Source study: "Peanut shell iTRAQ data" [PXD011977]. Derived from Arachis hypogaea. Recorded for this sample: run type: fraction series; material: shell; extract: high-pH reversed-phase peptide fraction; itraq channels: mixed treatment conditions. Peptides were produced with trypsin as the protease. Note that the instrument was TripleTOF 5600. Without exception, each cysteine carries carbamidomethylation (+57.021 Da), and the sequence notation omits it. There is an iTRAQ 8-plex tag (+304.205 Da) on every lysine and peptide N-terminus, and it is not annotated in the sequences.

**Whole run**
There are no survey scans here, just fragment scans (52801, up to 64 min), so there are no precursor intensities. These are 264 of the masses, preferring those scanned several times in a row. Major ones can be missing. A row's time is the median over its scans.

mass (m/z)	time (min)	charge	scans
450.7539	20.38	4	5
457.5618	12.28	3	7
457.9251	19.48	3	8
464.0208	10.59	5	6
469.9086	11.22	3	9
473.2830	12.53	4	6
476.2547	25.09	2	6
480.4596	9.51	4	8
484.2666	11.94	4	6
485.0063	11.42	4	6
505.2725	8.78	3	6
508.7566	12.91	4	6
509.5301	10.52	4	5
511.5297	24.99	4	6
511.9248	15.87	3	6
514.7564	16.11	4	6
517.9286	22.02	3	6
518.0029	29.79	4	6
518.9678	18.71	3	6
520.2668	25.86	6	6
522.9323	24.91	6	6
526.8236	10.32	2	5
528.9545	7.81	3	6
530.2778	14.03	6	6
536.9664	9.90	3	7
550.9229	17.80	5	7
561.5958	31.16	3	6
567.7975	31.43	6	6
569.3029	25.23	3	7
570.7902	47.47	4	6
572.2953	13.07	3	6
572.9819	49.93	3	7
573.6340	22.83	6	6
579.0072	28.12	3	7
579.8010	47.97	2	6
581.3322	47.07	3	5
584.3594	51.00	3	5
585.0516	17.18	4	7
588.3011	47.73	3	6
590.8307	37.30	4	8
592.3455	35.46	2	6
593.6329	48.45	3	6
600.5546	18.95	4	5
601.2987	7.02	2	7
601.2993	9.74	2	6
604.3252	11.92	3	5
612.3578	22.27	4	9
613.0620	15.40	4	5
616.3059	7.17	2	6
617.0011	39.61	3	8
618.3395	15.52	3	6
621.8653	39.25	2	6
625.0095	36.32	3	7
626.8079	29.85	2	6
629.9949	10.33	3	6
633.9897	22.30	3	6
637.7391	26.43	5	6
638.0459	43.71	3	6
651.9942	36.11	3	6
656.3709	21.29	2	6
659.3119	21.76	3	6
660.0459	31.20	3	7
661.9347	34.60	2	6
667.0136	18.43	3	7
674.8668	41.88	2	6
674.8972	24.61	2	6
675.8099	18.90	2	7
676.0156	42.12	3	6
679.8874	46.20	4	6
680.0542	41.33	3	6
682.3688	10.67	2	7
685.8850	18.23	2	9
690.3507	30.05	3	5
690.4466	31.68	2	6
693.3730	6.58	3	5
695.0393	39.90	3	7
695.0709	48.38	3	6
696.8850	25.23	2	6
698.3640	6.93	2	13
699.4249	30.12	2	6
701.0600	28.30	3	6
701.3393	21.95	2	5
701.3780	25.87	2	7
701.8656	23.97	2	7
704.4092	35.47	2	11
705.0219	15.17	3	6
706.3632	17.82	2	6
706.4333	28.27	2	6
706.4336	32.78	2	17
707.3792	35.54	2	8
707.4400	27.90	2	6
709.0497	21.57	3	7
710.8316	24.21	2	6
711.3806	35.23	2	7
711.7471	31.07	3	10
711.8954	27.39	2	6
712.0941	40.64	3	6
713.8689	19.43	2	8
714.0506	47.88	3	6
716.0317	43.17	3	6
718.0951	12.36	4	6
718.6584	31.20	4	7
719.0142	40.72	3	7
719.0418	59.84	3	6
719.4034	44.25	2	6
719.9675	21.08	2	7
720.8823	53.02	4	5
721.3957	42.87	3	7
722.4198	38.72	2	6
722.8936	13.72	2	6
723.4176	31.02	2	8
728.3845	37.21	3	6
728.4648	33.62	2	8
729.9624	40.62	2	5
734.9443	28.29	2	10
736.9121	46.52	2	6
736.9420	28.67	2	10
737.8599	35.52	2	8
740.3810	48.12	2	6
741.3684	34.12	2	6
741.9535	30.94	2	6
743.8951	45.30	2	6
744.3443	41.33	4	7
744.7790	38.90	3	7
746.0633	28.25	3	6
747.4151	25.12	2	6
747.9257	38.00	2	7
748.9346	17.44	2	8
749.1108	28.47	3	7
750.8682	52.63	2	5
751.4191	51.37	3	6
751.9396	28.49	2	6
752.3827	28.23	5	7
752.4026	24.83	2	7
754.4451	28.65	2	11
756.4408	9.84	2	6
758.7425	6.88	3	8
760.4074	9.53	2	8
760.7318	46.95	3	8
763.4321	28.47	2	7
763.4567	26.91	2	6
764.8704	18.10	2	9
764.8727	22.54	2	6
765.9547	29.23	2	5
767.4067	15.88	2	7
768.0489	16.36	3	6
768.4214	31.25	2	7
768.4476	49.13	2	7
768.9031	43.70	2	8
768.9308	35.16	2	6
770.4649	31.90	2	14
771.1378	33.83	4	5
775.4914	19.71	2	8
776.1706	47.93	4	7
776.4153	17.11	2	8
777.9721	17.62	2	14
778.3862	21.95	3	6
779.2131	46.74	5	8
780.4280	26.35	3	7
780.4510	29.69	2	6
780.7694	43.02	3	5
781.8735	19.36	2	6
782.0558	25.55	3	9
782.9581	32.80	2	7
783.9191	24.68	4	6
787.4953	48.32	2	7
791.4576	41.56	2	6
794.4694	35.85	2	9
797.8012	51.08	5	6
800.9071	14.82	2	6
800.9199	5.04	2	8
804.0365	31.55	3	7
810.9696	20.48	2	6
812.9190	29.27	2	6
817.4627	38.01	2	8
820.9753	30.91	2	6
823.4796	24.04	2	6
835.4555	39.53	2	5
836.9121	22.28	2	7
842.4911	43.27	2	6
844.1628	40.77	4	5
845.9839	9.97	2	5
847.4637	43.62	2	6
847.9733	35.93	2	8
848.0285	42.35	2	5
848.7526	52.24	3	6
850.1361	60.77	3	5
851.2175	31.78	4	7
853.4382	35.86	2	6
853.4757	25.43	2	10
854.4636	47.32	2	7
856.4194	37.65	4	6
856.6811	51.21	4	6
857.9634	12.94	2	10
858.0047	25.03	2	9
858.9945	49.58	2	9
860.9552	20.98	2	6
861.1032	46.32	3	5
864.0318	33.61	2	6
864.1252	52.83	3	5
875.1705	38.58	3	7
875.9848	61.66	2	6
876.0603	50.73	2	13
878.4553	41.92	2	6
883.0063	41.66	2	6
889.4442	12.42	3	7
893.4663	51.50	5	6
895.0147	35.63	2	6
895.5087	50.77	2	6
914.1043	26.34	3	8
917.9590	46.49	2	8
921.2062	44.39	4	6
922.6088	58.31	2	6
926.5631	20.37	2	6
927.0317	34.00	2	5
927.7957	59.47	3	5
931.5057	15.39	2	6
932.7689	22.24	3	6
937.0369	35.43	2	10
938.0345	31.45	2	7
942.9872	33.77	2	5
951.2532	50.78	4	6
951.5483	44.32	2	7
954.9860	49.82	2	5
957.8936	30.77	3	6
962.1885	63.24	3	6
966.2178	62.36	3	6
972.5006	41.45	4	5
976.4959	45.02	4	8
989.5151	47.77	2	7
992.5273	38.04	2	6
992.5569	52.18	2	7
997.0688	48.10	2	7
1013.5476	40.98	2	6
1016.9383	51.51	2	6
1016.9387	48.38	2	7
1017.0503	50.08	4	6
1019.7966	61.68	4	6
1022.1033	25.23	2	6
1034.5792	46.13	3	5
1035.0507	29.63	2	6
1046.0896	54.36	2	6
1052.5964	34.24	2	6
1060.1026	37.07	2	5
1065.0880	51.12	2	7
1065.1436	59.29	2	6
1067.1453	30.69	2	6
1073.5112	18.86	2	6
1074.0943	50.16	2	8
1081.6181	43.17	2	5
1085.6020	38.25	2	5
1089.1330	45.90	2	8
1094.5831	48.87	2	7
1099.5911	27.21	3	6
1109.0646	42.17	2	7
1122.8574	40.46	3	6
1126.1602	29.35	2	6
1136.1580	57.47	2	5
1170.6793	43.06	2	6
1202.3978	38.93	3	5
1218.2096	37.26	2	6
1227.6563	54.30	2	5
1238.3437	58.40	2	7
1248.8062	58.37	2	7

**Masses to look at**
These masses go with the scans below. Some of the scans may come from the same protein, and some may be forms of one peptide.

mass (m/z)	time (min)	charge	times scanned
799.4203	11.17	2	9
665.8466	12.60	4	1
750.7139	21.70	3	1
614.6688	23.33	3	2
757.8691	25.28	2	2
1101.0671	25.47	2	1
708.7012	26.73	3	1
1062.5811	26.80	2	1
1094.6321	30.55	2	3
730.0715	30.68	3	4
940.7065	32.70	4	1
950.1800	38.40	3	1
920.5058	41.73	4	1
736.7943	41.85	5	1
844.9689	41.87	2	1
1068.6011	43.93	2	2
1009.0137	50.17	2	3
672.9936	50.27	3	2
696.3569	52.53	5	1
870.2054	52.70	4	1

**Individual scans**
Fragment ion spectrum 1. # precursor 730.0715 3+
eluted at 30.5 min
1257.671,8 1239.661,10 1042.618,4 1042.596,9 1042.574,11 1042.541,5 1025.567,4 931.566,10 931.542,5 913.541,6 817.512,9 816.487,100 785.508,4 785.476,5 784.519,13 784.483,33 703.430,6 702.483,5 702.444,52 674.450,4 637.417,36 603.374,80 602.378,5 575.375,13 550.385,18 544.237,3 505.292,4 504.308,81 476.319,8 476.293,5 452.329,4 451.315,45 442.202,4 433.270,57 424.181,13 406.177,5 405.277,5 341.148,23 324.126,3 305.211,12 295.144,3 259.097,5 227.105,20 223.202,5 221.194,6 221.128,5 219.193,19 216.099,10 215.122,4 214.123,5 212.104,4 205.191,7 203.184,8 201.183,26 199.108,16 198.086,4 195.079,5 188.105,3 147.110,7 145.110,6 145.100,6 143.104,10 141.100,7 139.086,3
Candidate: QAVVNPENTFFSVK
Conf.: 99%
Labelled peaks:
ion	m/z
NT-H2O internal	198.086
NP internal	212.104
NT internal	216.099
FF internal	295.144
whole tag	305.211
NPE internal	341.148
a1	405.277
b1	433.270
y1	451.315
b2	504.308
y2	550.385
a3	575.375
b3	603.374
y3	637.417
a4	674.450
b4	702.444
y4	784.483
b5	816.487
b6	913.541
b7	1042.574
b9-H2O	1239.661
b9	1257.671

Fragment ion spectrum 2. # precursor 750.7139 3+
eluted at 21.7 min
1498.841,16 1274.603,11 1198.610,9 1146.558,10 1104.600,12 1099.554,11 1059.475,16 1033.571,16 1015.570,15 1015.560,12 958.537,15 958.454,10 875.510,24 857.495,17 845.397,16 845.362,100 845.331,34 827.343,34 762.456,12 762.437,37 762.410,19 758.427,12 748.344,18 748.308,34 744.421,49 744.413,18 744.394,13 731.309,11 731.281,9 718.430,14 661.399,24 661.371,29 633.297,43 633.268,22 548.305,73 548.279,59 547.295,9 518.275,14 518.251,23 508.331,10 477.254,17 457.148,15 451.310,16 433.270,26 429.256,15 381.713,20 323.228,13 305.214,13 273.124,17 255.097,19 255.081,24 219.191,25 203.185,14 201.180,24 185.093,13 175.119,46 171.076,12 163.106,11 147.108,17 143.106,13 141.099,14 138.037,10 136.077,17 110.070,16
Candidate: QDITITGASTLPN[Deamidated]DEVDR
Conf.: 90%
Labelled peaks:
ion	m/z
y1	175.119
y2-NH3	273.124
whole tag	305.214
b1	433.270
y4	518.251
b2	548.305
b3	661.371
y6-NH3	731.281
b4-H2O	744.421
y6	748.308
b4	762.437
y7-H2O	827.343
y7	845.362
b5-H2O	857.495
b5	875.510
y8	958.454
b6-H2O	958.537
b7-H2O	1015.570
b7	1033.571
y9	1059.475
b8	1104.600
y12	1274.603

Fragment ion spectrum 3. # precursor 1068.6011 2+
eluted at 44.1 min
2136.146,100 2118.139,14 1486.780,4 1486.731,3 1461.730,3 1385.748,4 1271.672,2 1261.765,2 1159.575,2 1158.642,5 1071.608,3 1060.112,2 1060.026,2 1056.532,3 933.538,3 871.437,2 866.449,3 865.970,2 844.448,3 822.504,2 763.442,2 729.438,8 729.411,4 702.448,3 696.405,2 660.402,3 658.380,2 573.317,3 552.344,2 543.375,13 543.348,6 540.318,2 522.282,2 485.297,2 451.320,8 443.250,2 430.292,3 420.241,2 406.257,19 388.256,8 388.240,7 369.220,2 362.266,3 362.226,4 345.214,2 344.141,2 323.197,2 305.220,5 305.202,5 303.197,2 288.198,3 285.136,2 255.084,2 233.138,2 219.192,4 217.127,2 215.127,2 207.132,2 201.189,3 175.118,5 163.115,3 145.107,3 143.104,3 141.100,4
Candidate: TPFTNLSQVDADLALAR
Conf.: 99%
Labelled peaks:
ion	m/z
y1	175.118
b1	406.257
b2-H2O	485.297
y5	543.348
y6	658.380
y7	729.438
y8	844.448
y16^2	865.970
y12	1271.672
y13	1385.748
b11-NH3	1461.730
y14	1486.780
prec	2136.146

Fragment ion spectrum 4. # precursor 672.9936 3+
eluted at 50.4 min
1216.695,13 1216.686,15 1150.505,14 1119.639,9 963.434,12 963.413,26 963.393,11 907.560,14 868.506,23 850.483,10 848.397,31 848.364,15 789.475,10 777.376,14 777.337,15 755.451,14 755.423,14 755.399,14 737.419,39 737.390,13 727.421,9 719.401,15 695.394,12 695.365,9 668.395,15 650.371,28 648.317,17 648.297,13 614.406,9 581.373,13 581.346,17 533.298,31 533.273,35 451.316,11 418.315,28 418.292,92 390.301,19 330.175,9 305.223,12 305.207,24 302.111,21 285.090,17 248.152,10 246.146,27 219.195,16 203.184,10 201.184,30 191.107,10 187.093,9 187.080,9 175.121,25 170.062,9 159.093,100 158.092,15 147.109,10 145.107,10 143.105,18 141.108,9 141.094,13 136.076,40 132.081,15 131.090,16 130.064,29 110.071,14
Candidate: IYSSLWDAEDWATR
Conf.: 99%
Labelled peaks:
ion	m/z
imm Y	136.076
y1-NH3	158.092
imm W	159.093
y1	175.121
WD internal	302.111
y3-NH3	330.175
a1	390.301
b1	418.292
y4	533.273
y5	648.317
b3-H2O	650.371
b3	668.395
b4-H2O	737.419
b4	755.423
y6	777.337
y7	848.397
b5-H2O	850.483
b5	868.506
y8	963.413

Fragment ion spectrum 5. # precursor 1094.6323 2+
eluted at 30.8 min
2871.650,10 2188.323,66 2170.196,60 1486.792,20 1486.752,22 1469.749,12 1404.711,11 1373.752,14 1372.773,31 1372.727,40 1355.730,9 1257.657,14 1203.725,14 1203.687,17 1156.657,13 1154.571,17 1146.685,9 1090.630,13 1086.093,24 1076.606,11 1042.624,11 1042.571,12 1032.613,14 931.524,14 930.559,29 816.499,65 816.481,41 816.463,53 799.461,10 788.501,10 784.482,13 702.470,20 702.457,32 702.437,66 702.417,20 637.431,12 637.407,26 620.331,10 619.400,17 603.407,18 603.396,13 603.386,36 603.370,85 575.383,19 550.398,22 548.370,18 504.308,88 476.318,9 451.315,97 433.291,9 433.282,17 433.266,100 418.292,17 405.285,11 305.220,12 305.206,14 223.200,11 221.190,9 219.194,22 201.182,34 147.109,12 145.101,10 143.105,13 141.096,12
The same neutral mass as scan 1, in a different charge state and at about the same time. Shared peaks include that scan's b3, b4, b5, b7, b9, y1, y3 and y4.
Candidate: QAVVNPENTFFSVK
Conf.: 99%
Labelled peaks:
ion	m/z
b1	433.266
y1	451.315
b2	504.308
a3	575.383
b3	603.370
y3-H2O	619.400
y3	637.407
b4	702.437
y4	784.482
b5-NH3	799.461
b5	816.481
b7	1042.571
prec-NH3^2	1086.093
b9	1257.657
y9	1372.727
b10	1404.711
y10-NH3	1469.749
y10	1486.792

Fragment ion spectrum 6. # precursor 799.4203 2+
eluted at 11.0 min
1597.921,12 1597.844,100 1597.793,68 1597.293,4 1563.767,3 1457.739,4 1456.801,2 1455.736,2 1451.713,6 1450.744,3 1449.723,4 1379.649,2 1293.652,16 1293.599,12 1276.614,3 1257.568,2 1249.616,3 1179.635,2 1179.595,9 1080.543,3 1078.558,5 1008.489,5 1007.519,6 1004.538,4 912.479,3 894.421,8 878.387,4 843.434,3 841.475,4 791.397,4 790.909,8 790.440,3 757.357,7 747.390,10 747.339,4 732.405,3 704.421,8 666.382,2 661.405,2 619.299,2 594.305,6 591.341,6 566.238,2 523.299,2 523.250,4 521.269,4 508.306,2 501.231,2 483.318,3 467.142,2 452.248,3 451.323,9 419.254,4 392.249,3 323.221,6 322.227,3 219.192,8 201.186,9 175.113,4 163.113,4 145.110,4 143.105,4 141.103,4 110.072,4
Candidate: NTALHYAAGYGR
Conf.: 99%
Labelled peaks:
ion	m/z
imm H	110.072
b1	419.254
b3	591.341
y6	594.305
b4	704.421
y7	757.357
prec-NH3^2	790.909
b5	841.475
y8	894.421
b6	1004.538
y9	1007.519
y10	1078.558
y11	1179.595
prec	1597.844

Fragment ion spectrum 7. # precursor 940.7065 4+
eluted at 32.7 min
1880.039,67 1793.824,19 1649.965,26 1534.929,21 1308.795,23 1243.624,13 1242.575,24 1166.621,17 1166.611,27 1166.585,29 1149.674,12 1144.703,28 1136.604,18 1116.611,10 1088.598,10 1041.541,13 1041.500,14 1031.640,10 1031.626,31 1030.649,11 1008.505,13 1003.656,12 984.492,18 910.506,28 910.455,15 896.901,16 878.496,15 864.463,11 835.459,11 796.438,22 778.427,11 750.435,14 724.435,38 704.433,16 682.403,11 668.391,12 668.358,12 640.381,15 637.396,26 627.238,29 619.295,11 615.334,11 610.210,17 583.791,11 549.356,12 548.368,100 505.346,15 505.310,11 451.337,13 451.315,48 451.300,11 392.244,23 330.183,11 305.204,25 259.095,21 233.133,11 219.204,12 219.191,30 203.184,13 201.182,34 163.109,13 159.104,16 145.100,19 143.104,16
Candidate: SLYQNMNSPSQLNWPQN[Deamidated]GNDPCGQSWK
Conf.: 55%
Other contenders: SLYQNMNSPSQLNWPQNGNDPCGQSWK as its M+1 isotope (prob. 15%); SLYQNMNSPSQLNWPQNGN[Deamidated]DPCGQSWK (prob. 10%)
Labelled peaks under the best match:
ion	m/z
b1	392.244
y1	451.315
y7^2	583.791
PQN[Deamidated]GND internal	627.238
y2	637.396
b3	668.391
y3	724.435
b4-H2O	778.427
b4	796.438
y4-NH3	835.459
y13^2	896.901
b5	910.506
b6	1041.541
y7	1166.585

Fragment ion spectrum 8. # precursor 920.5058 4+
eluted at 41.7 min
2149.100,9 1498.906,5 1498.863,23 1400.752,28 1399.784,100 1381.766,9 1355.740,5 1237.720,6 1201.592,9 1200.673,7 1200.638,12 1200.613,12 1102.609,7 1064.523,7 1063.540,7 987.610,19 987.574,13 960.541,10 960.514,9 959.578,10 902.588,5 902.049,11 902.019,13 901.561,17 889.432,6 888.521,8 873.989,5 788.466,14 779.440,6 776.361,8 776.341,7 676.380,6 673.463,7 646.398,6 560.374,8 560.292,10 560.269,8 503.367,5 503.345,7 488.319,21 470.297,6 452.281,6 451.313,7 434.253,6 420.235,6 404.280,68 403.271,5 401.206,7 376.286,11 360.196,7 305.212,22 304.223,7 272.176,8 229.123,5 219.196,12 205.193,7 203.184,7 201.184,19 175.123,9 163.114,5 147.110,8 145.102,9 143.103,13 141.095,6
Candidate: VVGIDLGTTNSAVAAMEGGKPTIITNAEGQR
Conf.: 60%
Labelled peaks:
ion	m/z
whole tag	305.212
y3	360.196
a1	376.286
b1	404.280
b2	503.345
y5	560.269
b3	560.374
b4	673.463
b5	788.466
b6	901.561

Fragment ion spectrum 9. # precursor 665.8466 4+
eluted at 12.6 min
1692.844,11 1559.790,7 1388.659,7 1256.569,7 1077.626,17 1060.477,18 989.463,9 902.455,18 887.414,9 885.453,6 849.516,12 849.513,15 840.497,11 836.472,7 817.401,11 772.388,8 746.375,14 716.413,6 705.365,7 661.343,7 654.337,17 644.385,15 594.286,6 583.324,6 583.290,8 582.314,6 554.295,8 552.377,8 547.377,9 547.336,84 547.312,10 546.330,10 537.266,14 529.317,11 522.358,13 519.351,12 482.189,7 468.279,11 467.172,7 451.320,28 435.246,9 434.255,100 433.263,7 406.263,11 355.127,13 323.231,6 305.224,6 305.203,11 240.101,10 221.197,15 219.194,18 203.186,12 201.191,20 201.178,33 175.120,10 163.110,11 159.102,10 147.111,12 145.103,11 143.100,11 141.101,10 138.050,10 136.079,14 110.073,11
Candidate: EIPPVQDQQDELDNQKR
Conf.: 99%
Labelled peaks:
ion	m/z
y1	175.120
a1	406.263
b1	434.255
a2	519.351
b2-H2O	529.317
PPVQD internal	537.266
b2	547.336
b3	644.385
y8^2	661.343
y15^3	705.365
b5	840.497
y4	849.516
y12-NH3^2	902.455
y6	1077.626
y10-H2O	1559.790
y11	1692.844

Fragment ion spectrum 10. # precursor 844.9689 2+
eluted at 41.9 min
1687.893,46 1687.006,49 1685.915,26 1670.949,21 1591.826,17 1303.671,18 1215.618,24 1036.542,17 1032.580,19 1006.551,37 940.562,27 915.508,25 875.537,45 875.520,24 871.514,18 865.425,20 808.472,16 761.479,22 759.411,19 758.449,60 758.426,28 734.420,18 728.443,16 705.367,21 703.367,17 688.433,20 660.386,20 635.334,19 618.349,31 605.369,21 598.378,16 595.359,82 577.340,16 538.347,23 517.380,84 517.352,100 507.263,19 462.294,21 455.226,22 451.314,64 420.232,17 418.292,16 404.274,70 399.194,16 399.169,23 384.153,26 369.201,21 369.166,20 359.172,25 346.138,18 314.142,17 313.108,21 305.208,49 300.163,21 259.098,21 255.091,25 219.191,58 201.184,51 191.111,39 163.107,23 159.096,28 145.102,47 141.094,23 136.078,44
Candidate: no peptide assigned

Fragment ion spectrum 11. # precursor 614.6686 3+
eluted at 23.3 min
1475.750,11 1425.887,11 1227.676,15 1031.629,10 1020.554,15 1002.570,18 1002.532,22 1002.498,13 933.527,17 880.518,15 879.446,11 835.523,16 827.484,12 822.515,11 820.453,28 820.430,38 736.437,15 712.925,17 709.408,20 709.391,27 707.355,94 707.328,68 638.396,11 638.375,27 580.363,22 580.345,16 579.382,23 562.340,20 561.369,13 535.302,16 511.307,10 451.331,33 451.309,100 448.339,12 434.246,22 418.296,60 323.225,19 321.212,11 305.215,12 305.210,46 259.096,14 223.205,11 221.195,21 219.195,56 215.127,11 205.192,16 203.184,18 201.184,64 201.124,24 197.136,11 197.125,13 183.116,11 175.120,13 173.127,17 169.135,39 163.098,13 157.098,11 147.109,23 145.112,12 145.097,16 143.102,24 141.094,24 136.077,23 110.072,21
Candidate: ETGDILSLEEK
Conf.: 99%
Labelled peaks:
ion	m/z
whole tag	305.215
b2	535.302
y2-H2O	562.340
y2	580.363
b4	707.355
y3	709.408
b5	820.430
b6	933.527
b7-H2O	1002.532
b7	1020.554

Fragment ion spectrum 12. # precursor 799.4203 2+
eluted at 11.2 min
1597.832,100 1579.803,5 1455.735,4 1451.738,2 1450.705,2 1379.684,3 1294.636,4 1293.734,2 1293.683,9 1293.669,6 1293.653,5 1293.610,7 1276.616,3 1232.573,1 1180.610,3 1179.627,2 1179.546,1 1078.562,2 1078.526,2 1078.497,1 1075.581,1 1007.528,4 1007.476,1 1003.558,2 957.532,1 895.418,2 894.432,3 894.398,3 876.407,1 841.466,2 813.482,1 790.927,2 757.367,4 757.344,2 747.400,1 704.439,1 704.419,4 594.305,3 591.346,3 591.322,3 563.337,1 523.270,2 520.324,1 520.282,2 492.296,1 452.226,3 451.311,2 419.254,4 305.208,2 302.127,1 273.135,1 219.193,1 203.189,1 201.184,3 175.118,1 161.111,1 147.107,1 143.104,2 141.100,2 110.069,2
Same precursor as scan 6 and at about the same time. The peaks in common include scan 6's b1, b3, b4, y6, y7 and y8.
Candidate: NTALHYAAGYGR
Conf.: 90%
Labelled peaks:
ion	m/z
imm H	110.069
y1	175.118
b1	419.254
y4	452.226
y5	523.270
a3	563.337
b3	591.346
y6	594.305
b4	704.419
y7	757.367
y8	894.432
b7	1075.581
y10	1078.526
prec	1597.832

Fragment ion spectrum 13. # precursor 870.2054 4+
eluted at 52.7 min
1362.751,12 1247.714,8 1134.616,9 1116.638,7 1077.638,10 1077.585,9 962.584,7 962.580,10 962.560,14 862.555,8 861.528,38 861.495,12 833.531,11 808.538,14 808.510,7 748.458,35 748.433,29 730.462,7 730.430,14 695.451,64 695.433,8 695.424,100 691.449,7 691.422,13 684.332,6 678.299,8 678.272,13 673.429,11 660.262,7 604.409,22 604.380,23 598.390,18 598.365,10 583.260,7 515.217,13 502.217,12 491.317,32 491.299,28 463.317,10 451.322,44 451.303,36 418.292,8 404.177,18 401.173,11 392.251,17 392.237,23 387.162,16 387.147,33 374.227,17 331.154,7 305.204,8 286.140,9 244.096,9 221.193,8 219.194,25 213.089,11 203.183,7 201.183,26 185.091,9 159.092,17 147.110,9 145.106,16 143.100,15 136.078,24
Candidate: SVLSGITN[Deamidated]GIDVTEWDPSSDQYIPFK
Conf.: 95%
Labelled peaks:
ion	m/z
imm Y	136.078
imm W	159.092
N[Deamidated]GI internal	286.140
b1	392.251
y1	451.322
a2	463.317
b2	491.317
y2	598.390
b3	604.409
b4-H2O	673.429
PSSDQY internal	678.272
b4	691.422
y3	695.433
b5-H2O	730.430
b5	748.458
y4	808.510
b6	861.528
b7	962.584
b9-H2O	1116.638
b9	1134.616
b10	1247.714
b11	1362.751

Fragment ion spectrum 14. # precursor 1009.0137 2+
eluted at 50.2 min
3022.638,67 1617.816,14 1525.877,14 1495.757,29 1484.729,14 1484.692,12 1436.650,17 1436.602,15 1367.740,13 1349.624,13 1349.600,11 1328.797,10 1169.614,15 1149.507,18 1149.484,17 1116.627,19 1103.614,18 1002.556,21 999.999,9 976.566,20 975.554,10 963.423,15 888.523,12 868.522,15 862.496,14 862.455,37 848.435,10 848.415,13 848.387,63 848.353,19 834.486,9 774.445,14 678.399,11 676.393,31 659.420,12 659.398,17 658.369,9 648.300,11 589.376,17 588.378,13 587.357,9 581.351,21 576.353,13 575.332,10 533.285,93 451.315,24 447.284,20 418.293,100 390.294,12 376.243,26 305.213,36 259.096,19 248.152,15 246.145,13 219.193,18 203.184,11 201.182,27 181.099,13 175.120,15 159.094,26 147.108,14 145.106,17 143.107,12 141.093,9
Same neutral mass as scan 4, at another charge and at about the same time. The peaks in common include scan 4's b1, b5, y1, y4, y7 and y8.
Candidate: IYSSLWDAEDWATR
Conf.: 99%
Labelled peaks:
ion	m/z
imm W	159.094
y1	175.120
whole tag	305.213
b1	418.293
y4	533.285
b2	581.351
y5	648.300
y7	848.387
b5	868.522
y8	963.423
prec-H2O^2	999.999
y9	1149.507
b7	1169.614
y11	1349.600
y12	1436.650
b10	1484.729

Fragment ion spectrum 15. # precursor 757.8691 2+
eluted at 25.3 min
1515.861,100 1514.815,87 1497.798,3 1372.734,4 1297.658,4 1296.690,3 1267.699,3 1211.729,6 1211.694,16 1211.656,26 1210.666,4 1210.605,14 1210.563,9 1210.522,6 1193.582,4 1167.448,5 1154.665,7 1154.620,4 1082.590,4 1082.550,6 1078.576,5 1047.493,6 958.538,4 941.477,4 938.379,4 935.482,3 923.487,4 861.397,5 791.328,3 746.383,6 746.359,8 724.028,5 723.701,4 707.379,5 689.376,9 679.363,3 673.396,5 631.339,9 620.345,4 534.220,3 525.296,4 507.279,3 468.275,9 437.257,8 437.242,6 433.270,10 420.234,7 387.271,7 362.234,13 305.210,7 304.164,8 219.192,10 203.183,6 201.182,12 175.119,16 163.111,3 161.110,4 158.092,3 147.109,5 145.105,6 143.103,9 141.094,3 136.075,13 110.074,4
Candidate: YWN[Deamidated]DEDVLR
Conf.: 85%
Labelled peaks:
ion	m/z
imm Y	136.075
y1-NH3	158.092
y1	175.119
y3	387.271
b1	468.275
y5	631.339
y6	746.359
y7	861.397
b7-NH3	1210.522

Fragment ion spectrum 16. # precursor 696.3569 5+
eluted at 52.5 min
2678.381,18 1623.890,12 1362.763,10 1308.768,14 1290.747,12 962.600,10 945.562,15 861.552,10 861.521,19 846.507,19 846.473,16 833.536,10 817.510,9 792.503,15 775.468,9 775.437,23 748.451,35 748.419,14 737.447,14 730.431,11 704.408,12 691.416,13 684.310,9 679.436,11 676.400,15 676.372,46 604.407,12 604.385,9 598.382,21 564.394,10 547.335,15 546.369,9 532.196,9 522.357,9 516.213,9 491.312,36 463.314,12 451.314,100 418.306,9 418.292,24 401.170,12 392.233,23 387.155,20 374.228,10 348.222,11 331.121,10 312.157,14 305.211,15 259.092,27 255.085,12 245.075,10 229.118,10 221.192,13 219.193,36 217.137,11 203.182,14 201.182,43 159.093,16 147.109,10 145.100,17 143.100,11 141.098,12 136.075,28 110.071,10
The same neutral mass as scan 13, at another charge and at about the same time. Shared peaks include that scan's b3, b4, b5, b6, b7, b11, y1 and y2.
Candidate: SVLSGITN[Deamidated]GIDVTEWDPSSDQYIPFK
Conf.: 75%
Other contenders: SVLSGITNGIDVTEWDPSSDQYIPFK as its M+1 isotope (prob. 10%)
Labelled peaks under the best match:
ion	m/z
imm Y	136.075
imm W	159.093
whole tag	305.211
SDQ internal	331.121
y3^2	348.222
y1	451.314
a2	463.314
b2	491.312
y2	598.382
b3	604.407
b4	691.416
b5-H2O	730.431
b5	748.451
a6	833.536
b6	861.521
b7	962.600
b11	1362.763

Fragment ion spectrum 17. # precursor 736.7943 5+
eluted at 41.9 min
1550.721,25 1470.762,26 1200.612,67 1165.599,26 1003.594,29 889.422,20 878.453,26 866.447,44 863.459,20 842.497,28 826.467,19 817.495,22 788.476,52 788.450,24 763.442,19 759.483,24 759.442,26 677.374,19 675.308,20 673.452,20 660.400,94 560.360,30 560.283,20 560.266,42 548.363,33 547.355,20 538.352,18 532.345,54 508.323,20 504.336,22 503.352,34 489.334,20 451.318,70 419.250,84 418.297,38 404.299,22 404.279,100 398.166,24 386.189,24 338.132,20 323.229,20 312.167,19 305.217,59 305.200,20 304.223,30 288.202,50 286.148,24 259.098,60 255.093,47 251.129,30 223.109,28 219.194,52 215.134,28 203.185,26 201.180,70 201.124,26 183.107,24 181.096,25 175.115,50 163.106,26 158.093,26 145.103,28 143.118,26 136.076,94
Candidate: VVGIDLGTTNSAVAAMEGGKPTIITN[Deamidated]AEGQR
Conf.: 85%
Labelled peaks:
ion	m/z
y1-NH3	158.093
y1	175.115
y2-NH3	286.148
b1	404.279
b2	503.352
y5	560.283
b3	560.360
b4	673.452
y6	675.308
b5	788.476
y8	889.422
y11	1200.612

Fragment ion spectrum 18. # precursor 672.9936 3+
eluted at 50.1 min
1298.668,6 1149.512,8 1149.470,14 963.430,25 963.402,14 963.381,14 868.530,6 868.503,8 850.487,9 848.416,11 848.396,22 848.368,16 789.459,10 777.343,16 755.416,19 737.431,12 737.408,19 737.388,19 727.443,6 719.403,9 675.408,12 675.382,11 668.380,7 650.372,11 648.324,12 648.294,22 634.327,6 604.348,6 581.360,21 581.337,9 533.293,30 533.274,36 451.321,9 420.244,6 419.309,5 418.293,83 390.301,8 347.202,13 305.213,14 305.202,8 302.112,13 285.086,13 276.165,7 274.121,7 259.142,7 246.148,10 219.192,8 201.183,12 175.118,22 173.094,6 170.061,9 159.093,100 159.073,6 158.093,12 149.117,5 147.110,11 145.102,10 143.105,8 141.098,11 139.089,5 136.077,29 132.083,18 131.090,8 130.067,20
The same precursor as scan 4 and at about the same time. The peaks in common include scan 4's b3, b4, b5, y1, y4, y6, y7 and y8.
Candidate: IYSSLWDAEDWATR
Conf.: 99%
Labelled peaks:
ion	m/z
imm Y	136.077
y1-NH3	158.093
imm W	159.093
y1	175.118
y2-NH3	259.142
y2	276.165
WD internal	302.112
whole tag	305.213
y3	347.202
a1	390.301
b1	418.293
y4	533.274
b2	581.360
y5	648.294
b3-H2O	650.372
b3	668.380
b4-H2O	737.408
b4	755.416
y6	777.343
y7	848.396
b5-H2O	850.487
b5	868.503
y8	963.430
y9	1149.512

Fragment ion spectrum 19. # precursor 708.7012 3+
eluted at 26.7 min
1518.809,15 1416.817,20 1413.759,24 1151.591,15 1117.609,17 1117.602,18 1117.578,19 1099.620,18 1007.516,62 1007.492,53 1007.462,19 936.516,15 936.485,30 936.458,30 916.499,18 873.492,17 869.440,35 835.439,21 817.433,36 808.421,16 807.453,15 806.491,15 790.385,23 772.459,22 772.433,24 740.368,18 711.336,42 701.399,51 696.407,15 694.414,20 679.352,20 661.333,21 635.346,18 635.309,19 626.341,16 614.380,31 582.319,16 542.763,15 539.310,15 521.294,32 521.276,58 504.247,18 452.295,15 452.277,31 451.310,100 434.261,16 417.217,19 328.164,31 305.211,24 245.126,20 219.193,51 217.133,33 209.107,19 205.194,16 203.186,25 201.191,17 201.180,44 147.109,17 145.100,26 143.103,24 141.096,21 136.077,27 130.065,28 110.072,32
Candidate: TDWTQAPFTASYK
Conf.: 99%
Labelled peaks:
ion	m/z
imm Y	136.077
APFT internal	417.217
y1	451.310
PFTAS internal	504.247
b2	521.294
y2	614.380
y4	772.459
b4	808.421
y5	873.492
b5	936.485
b6	1007.516
y7-H2O	1099.620
y7	1117.609

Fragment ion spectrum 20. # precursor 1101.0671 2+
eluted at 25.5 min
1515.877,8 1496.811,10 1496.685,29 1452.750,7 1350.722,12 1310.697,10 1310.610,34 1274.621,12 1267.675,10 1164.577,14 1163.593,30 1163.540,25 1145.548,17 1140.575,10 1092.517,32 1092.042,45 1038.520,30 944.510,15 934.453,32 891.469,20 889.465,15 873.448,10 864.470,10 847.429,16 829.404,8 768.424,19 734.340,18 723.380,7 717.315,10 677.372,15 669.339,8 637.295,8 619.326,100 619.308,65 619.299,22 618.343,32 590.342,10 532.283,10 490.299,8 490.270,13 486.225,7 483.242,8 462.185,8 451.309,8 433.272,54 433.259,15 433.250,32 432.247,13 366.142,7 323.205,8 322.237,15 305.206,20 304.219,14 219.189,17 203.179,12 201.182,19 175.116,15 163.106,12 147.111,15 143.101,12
Candidate: QGQSWFTQSLDSTGQAR
Conf.: 99%
Labelled peaks:
ion	m/z
y1	175.116
b1	433.272
b2	490.299
y5	532.283
a3	590.342
b3	618.343
y6	619.308
y7-NH3	717.315
y7	734.340
y8-H2O	829.404
y8	847.429
b5-H2O	873.448
b5	891.469
y9	934.453
b6	1038.520
prec-H2O^2	1092.042
prec-NH3^2	1092.517
y11-H2O	1145.548
y11	1163.540
y12	1310.610
y13	1496.685

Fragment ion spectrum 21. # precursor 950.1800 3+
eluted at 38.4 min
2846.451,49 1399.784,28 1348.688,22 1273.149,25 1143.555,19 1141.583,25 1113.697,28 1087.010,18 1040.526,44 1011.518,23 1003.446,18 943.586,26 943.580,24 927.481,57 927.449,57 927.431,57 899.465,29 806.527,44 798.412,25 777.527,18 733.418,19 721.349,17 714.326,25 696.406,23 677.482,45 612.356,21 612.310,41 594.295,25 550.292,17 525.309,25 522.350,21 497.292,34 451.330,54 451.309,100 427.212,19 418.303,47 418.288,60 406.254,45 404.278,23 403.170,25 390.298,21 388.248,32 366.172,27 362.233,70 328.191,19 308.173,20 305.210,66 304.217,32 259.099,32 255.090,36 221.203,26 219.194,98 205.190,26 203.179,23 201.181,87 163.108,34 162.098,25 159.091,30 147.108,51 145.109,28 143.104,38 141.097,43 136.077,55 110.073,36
Candidate: GYSWEITTSEGGYGLHELLK
Conf.: 90%
Labelled peaks:
ion	m/z
imm H	110.073
imm Y	136.077
imm W	159.091
whole tag	305.210
GLH internal	308.173
b1	362.233
y3	677.482
b4	798.412
y4	806.527
b5	927.449
y5	943.586
b6	1040.526
y7	1113.697
b7	1141.583

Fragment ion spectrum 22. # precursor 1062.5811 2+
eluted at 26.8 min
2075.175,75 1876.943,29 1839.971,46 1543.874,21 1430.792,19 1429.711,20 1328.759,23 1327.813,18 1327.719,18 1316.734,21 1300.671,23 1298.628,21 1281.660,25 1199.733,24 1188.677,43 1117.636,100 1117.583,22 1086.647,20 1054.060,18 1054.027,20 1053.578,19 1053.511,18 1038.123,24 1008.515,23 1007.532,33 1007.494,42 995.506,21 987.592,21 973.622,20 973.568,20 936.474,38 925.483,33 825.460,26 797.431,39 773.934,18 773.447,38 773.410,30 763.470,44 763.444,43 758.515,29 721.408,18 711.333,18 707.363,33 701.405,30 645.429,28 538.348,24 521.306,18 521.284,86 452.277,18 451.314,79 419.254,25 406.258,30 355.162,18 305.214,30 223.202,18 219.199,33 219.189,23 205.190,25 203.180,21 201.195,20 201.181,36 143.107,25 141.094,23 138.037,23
The same neutral mass as scan 19, at another charge and at about the same time. The peaks in common include scan 19's b2, b5, b6 and y1.
Candidate: TDWTQAPFTASYK
Conf.: 98%
Labelled peaks:
ion	m/z
whole tag	305.214
b1	406.258
y1	451.314
b2	521.284
y3	701.405
b3	707.363
b5	936.474
b6	1007.494
prec-H2O^2	1053.578
prec-NH3^2	1054.060
y7	1117.636
y8	1188.677
y9	1316.734

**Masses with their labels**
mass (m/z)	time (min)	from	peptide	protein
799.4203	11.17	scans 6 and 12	NTALHYAAGYGR	Ankyrin repeat domain-containing protein 2B (A0A6B9V2M1)
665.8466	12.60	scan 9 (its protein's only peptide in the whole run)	EIPPVQDQQDELDNQKR	Tr-type G domain-containing protein (A0A445DNE3) (rests on one peptide)
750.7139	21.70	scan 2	QDITITGASTLPN[Deamidated]DEVDR	Uncharacterized protein (A0A444ZC42)
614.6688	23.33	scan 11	ETGDILSLEEK	ATP-grasp domain-containing protein (A0A444ZKC7)
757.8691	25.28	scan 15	YWN[Deamidated]DEDVLR	Ankyrin repeat domain-containing protein 2B (A0A6B9V2M1)
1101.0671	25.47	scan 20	QGQSWFTQSLDSTGQAR	Xyloglucan endotransglucosylase/hydrolase (A0A445EP95)
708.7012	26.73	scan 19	TDWTQAPFTASYK	Xyloglucan endotransglucosylase/hydrolase (A0A445EP95)
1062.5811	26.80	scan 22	TDWTQAPFTASYK	Xyloglucan endotransglucosylase/hydrolase (A0A445EP95)
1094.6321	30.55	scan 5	QAVVNPENTFFSVK	Uncharacterized protein (A0A444ZC42)
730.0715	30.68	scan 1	QAVVNPENTFFSVK	Uncharacterized protein (A0A444ZC42)
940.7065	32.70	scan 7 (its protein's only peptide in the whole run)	SLYQNMNSPSQLNWPQN[Deamidated]GNDPCGQSWK (uncertain)	Protein kinase domain-containing protein (A0A445ACU4), if the peptide is right (rests on one peptide)
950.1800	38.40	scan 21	GYSWEITTSEGGYGLHELLK	Starch synthase, chloroplastic/amyloplastic (A0A445BSC4)
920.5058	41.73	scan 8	VVGIDLGTTNSAVAAMEGGKPTIITNAEGQR (uncertain)	Uncharacterized protein (A0A444ZC42), if the peptide is right
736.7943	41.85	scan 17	VVGIDLGTTNSAVAAMEGGKPTIITN[Deamidated]AEGQR	Uncharacterized protein (A0A444ZC42)
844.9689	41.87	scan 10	not assigned	-
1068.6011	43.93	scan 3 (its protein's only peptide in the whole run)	TPFTNLSQVDADLALAR	E3 ubiquitin ligase BIG BROTHER-related (A0A6B9VE88) (rests on one peptide)
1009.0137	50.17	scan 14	IYSSLWDAEDWATR	Xyloglucan endotransglucosylase/hydrolase (A0A445EP95)
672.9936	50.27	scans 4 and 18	IYSSLWDAEDWATR	Xyloglucan endotransglucosylase/hydrolase (A0A445EP95)
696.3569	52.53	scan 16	SVLSGITN[Deamidated]GIDVTEWDPSSDQYIPFK (uncertain)	Starch synthase, chloroplastic/amyloplastic (A0A445BSC4)
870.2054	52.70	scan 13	SVLSGITN[Deamidated]GIDVTEWDPSSDQYIPFK	Starch synthase, chloroplastic/amyloplastic (A0A445BSC4)

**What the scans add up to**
- Scans 1, 2, 5 and 17: 3 peptides of Uncharacterized protein (Ahy_B04g069270, A0A444ZC42). These scans cover residues 71-101, 124-137 and 559-576 of its 842 residues. Scan 8 may belong here too.
- Scans 4, 14, 18, 19, 20 and 22: 3 peptides of Xyloglucan endotransglucosylase/hydrolase (Ahy_A01g001599, A0A445EP95). These scans cover residues 222-235, 241-253 and 274-290 of its 321 residues.
- Scans 6, 12 and 15: 2 peptides of Ankyrin repeat domain-containing protein 2B (DS421_19g635340, A0A6B9V2M1). These scans cover residues 217-225 and 323-334 of its 380 residues.
- Scans 13, 16 and 21: 2 peptides of Starch synthase, chloroplastic/amyloplastic (Ahy_A08g038001, A0A445BSC4). These scans cover residues 374-393 and 397-422 of its 850 residues.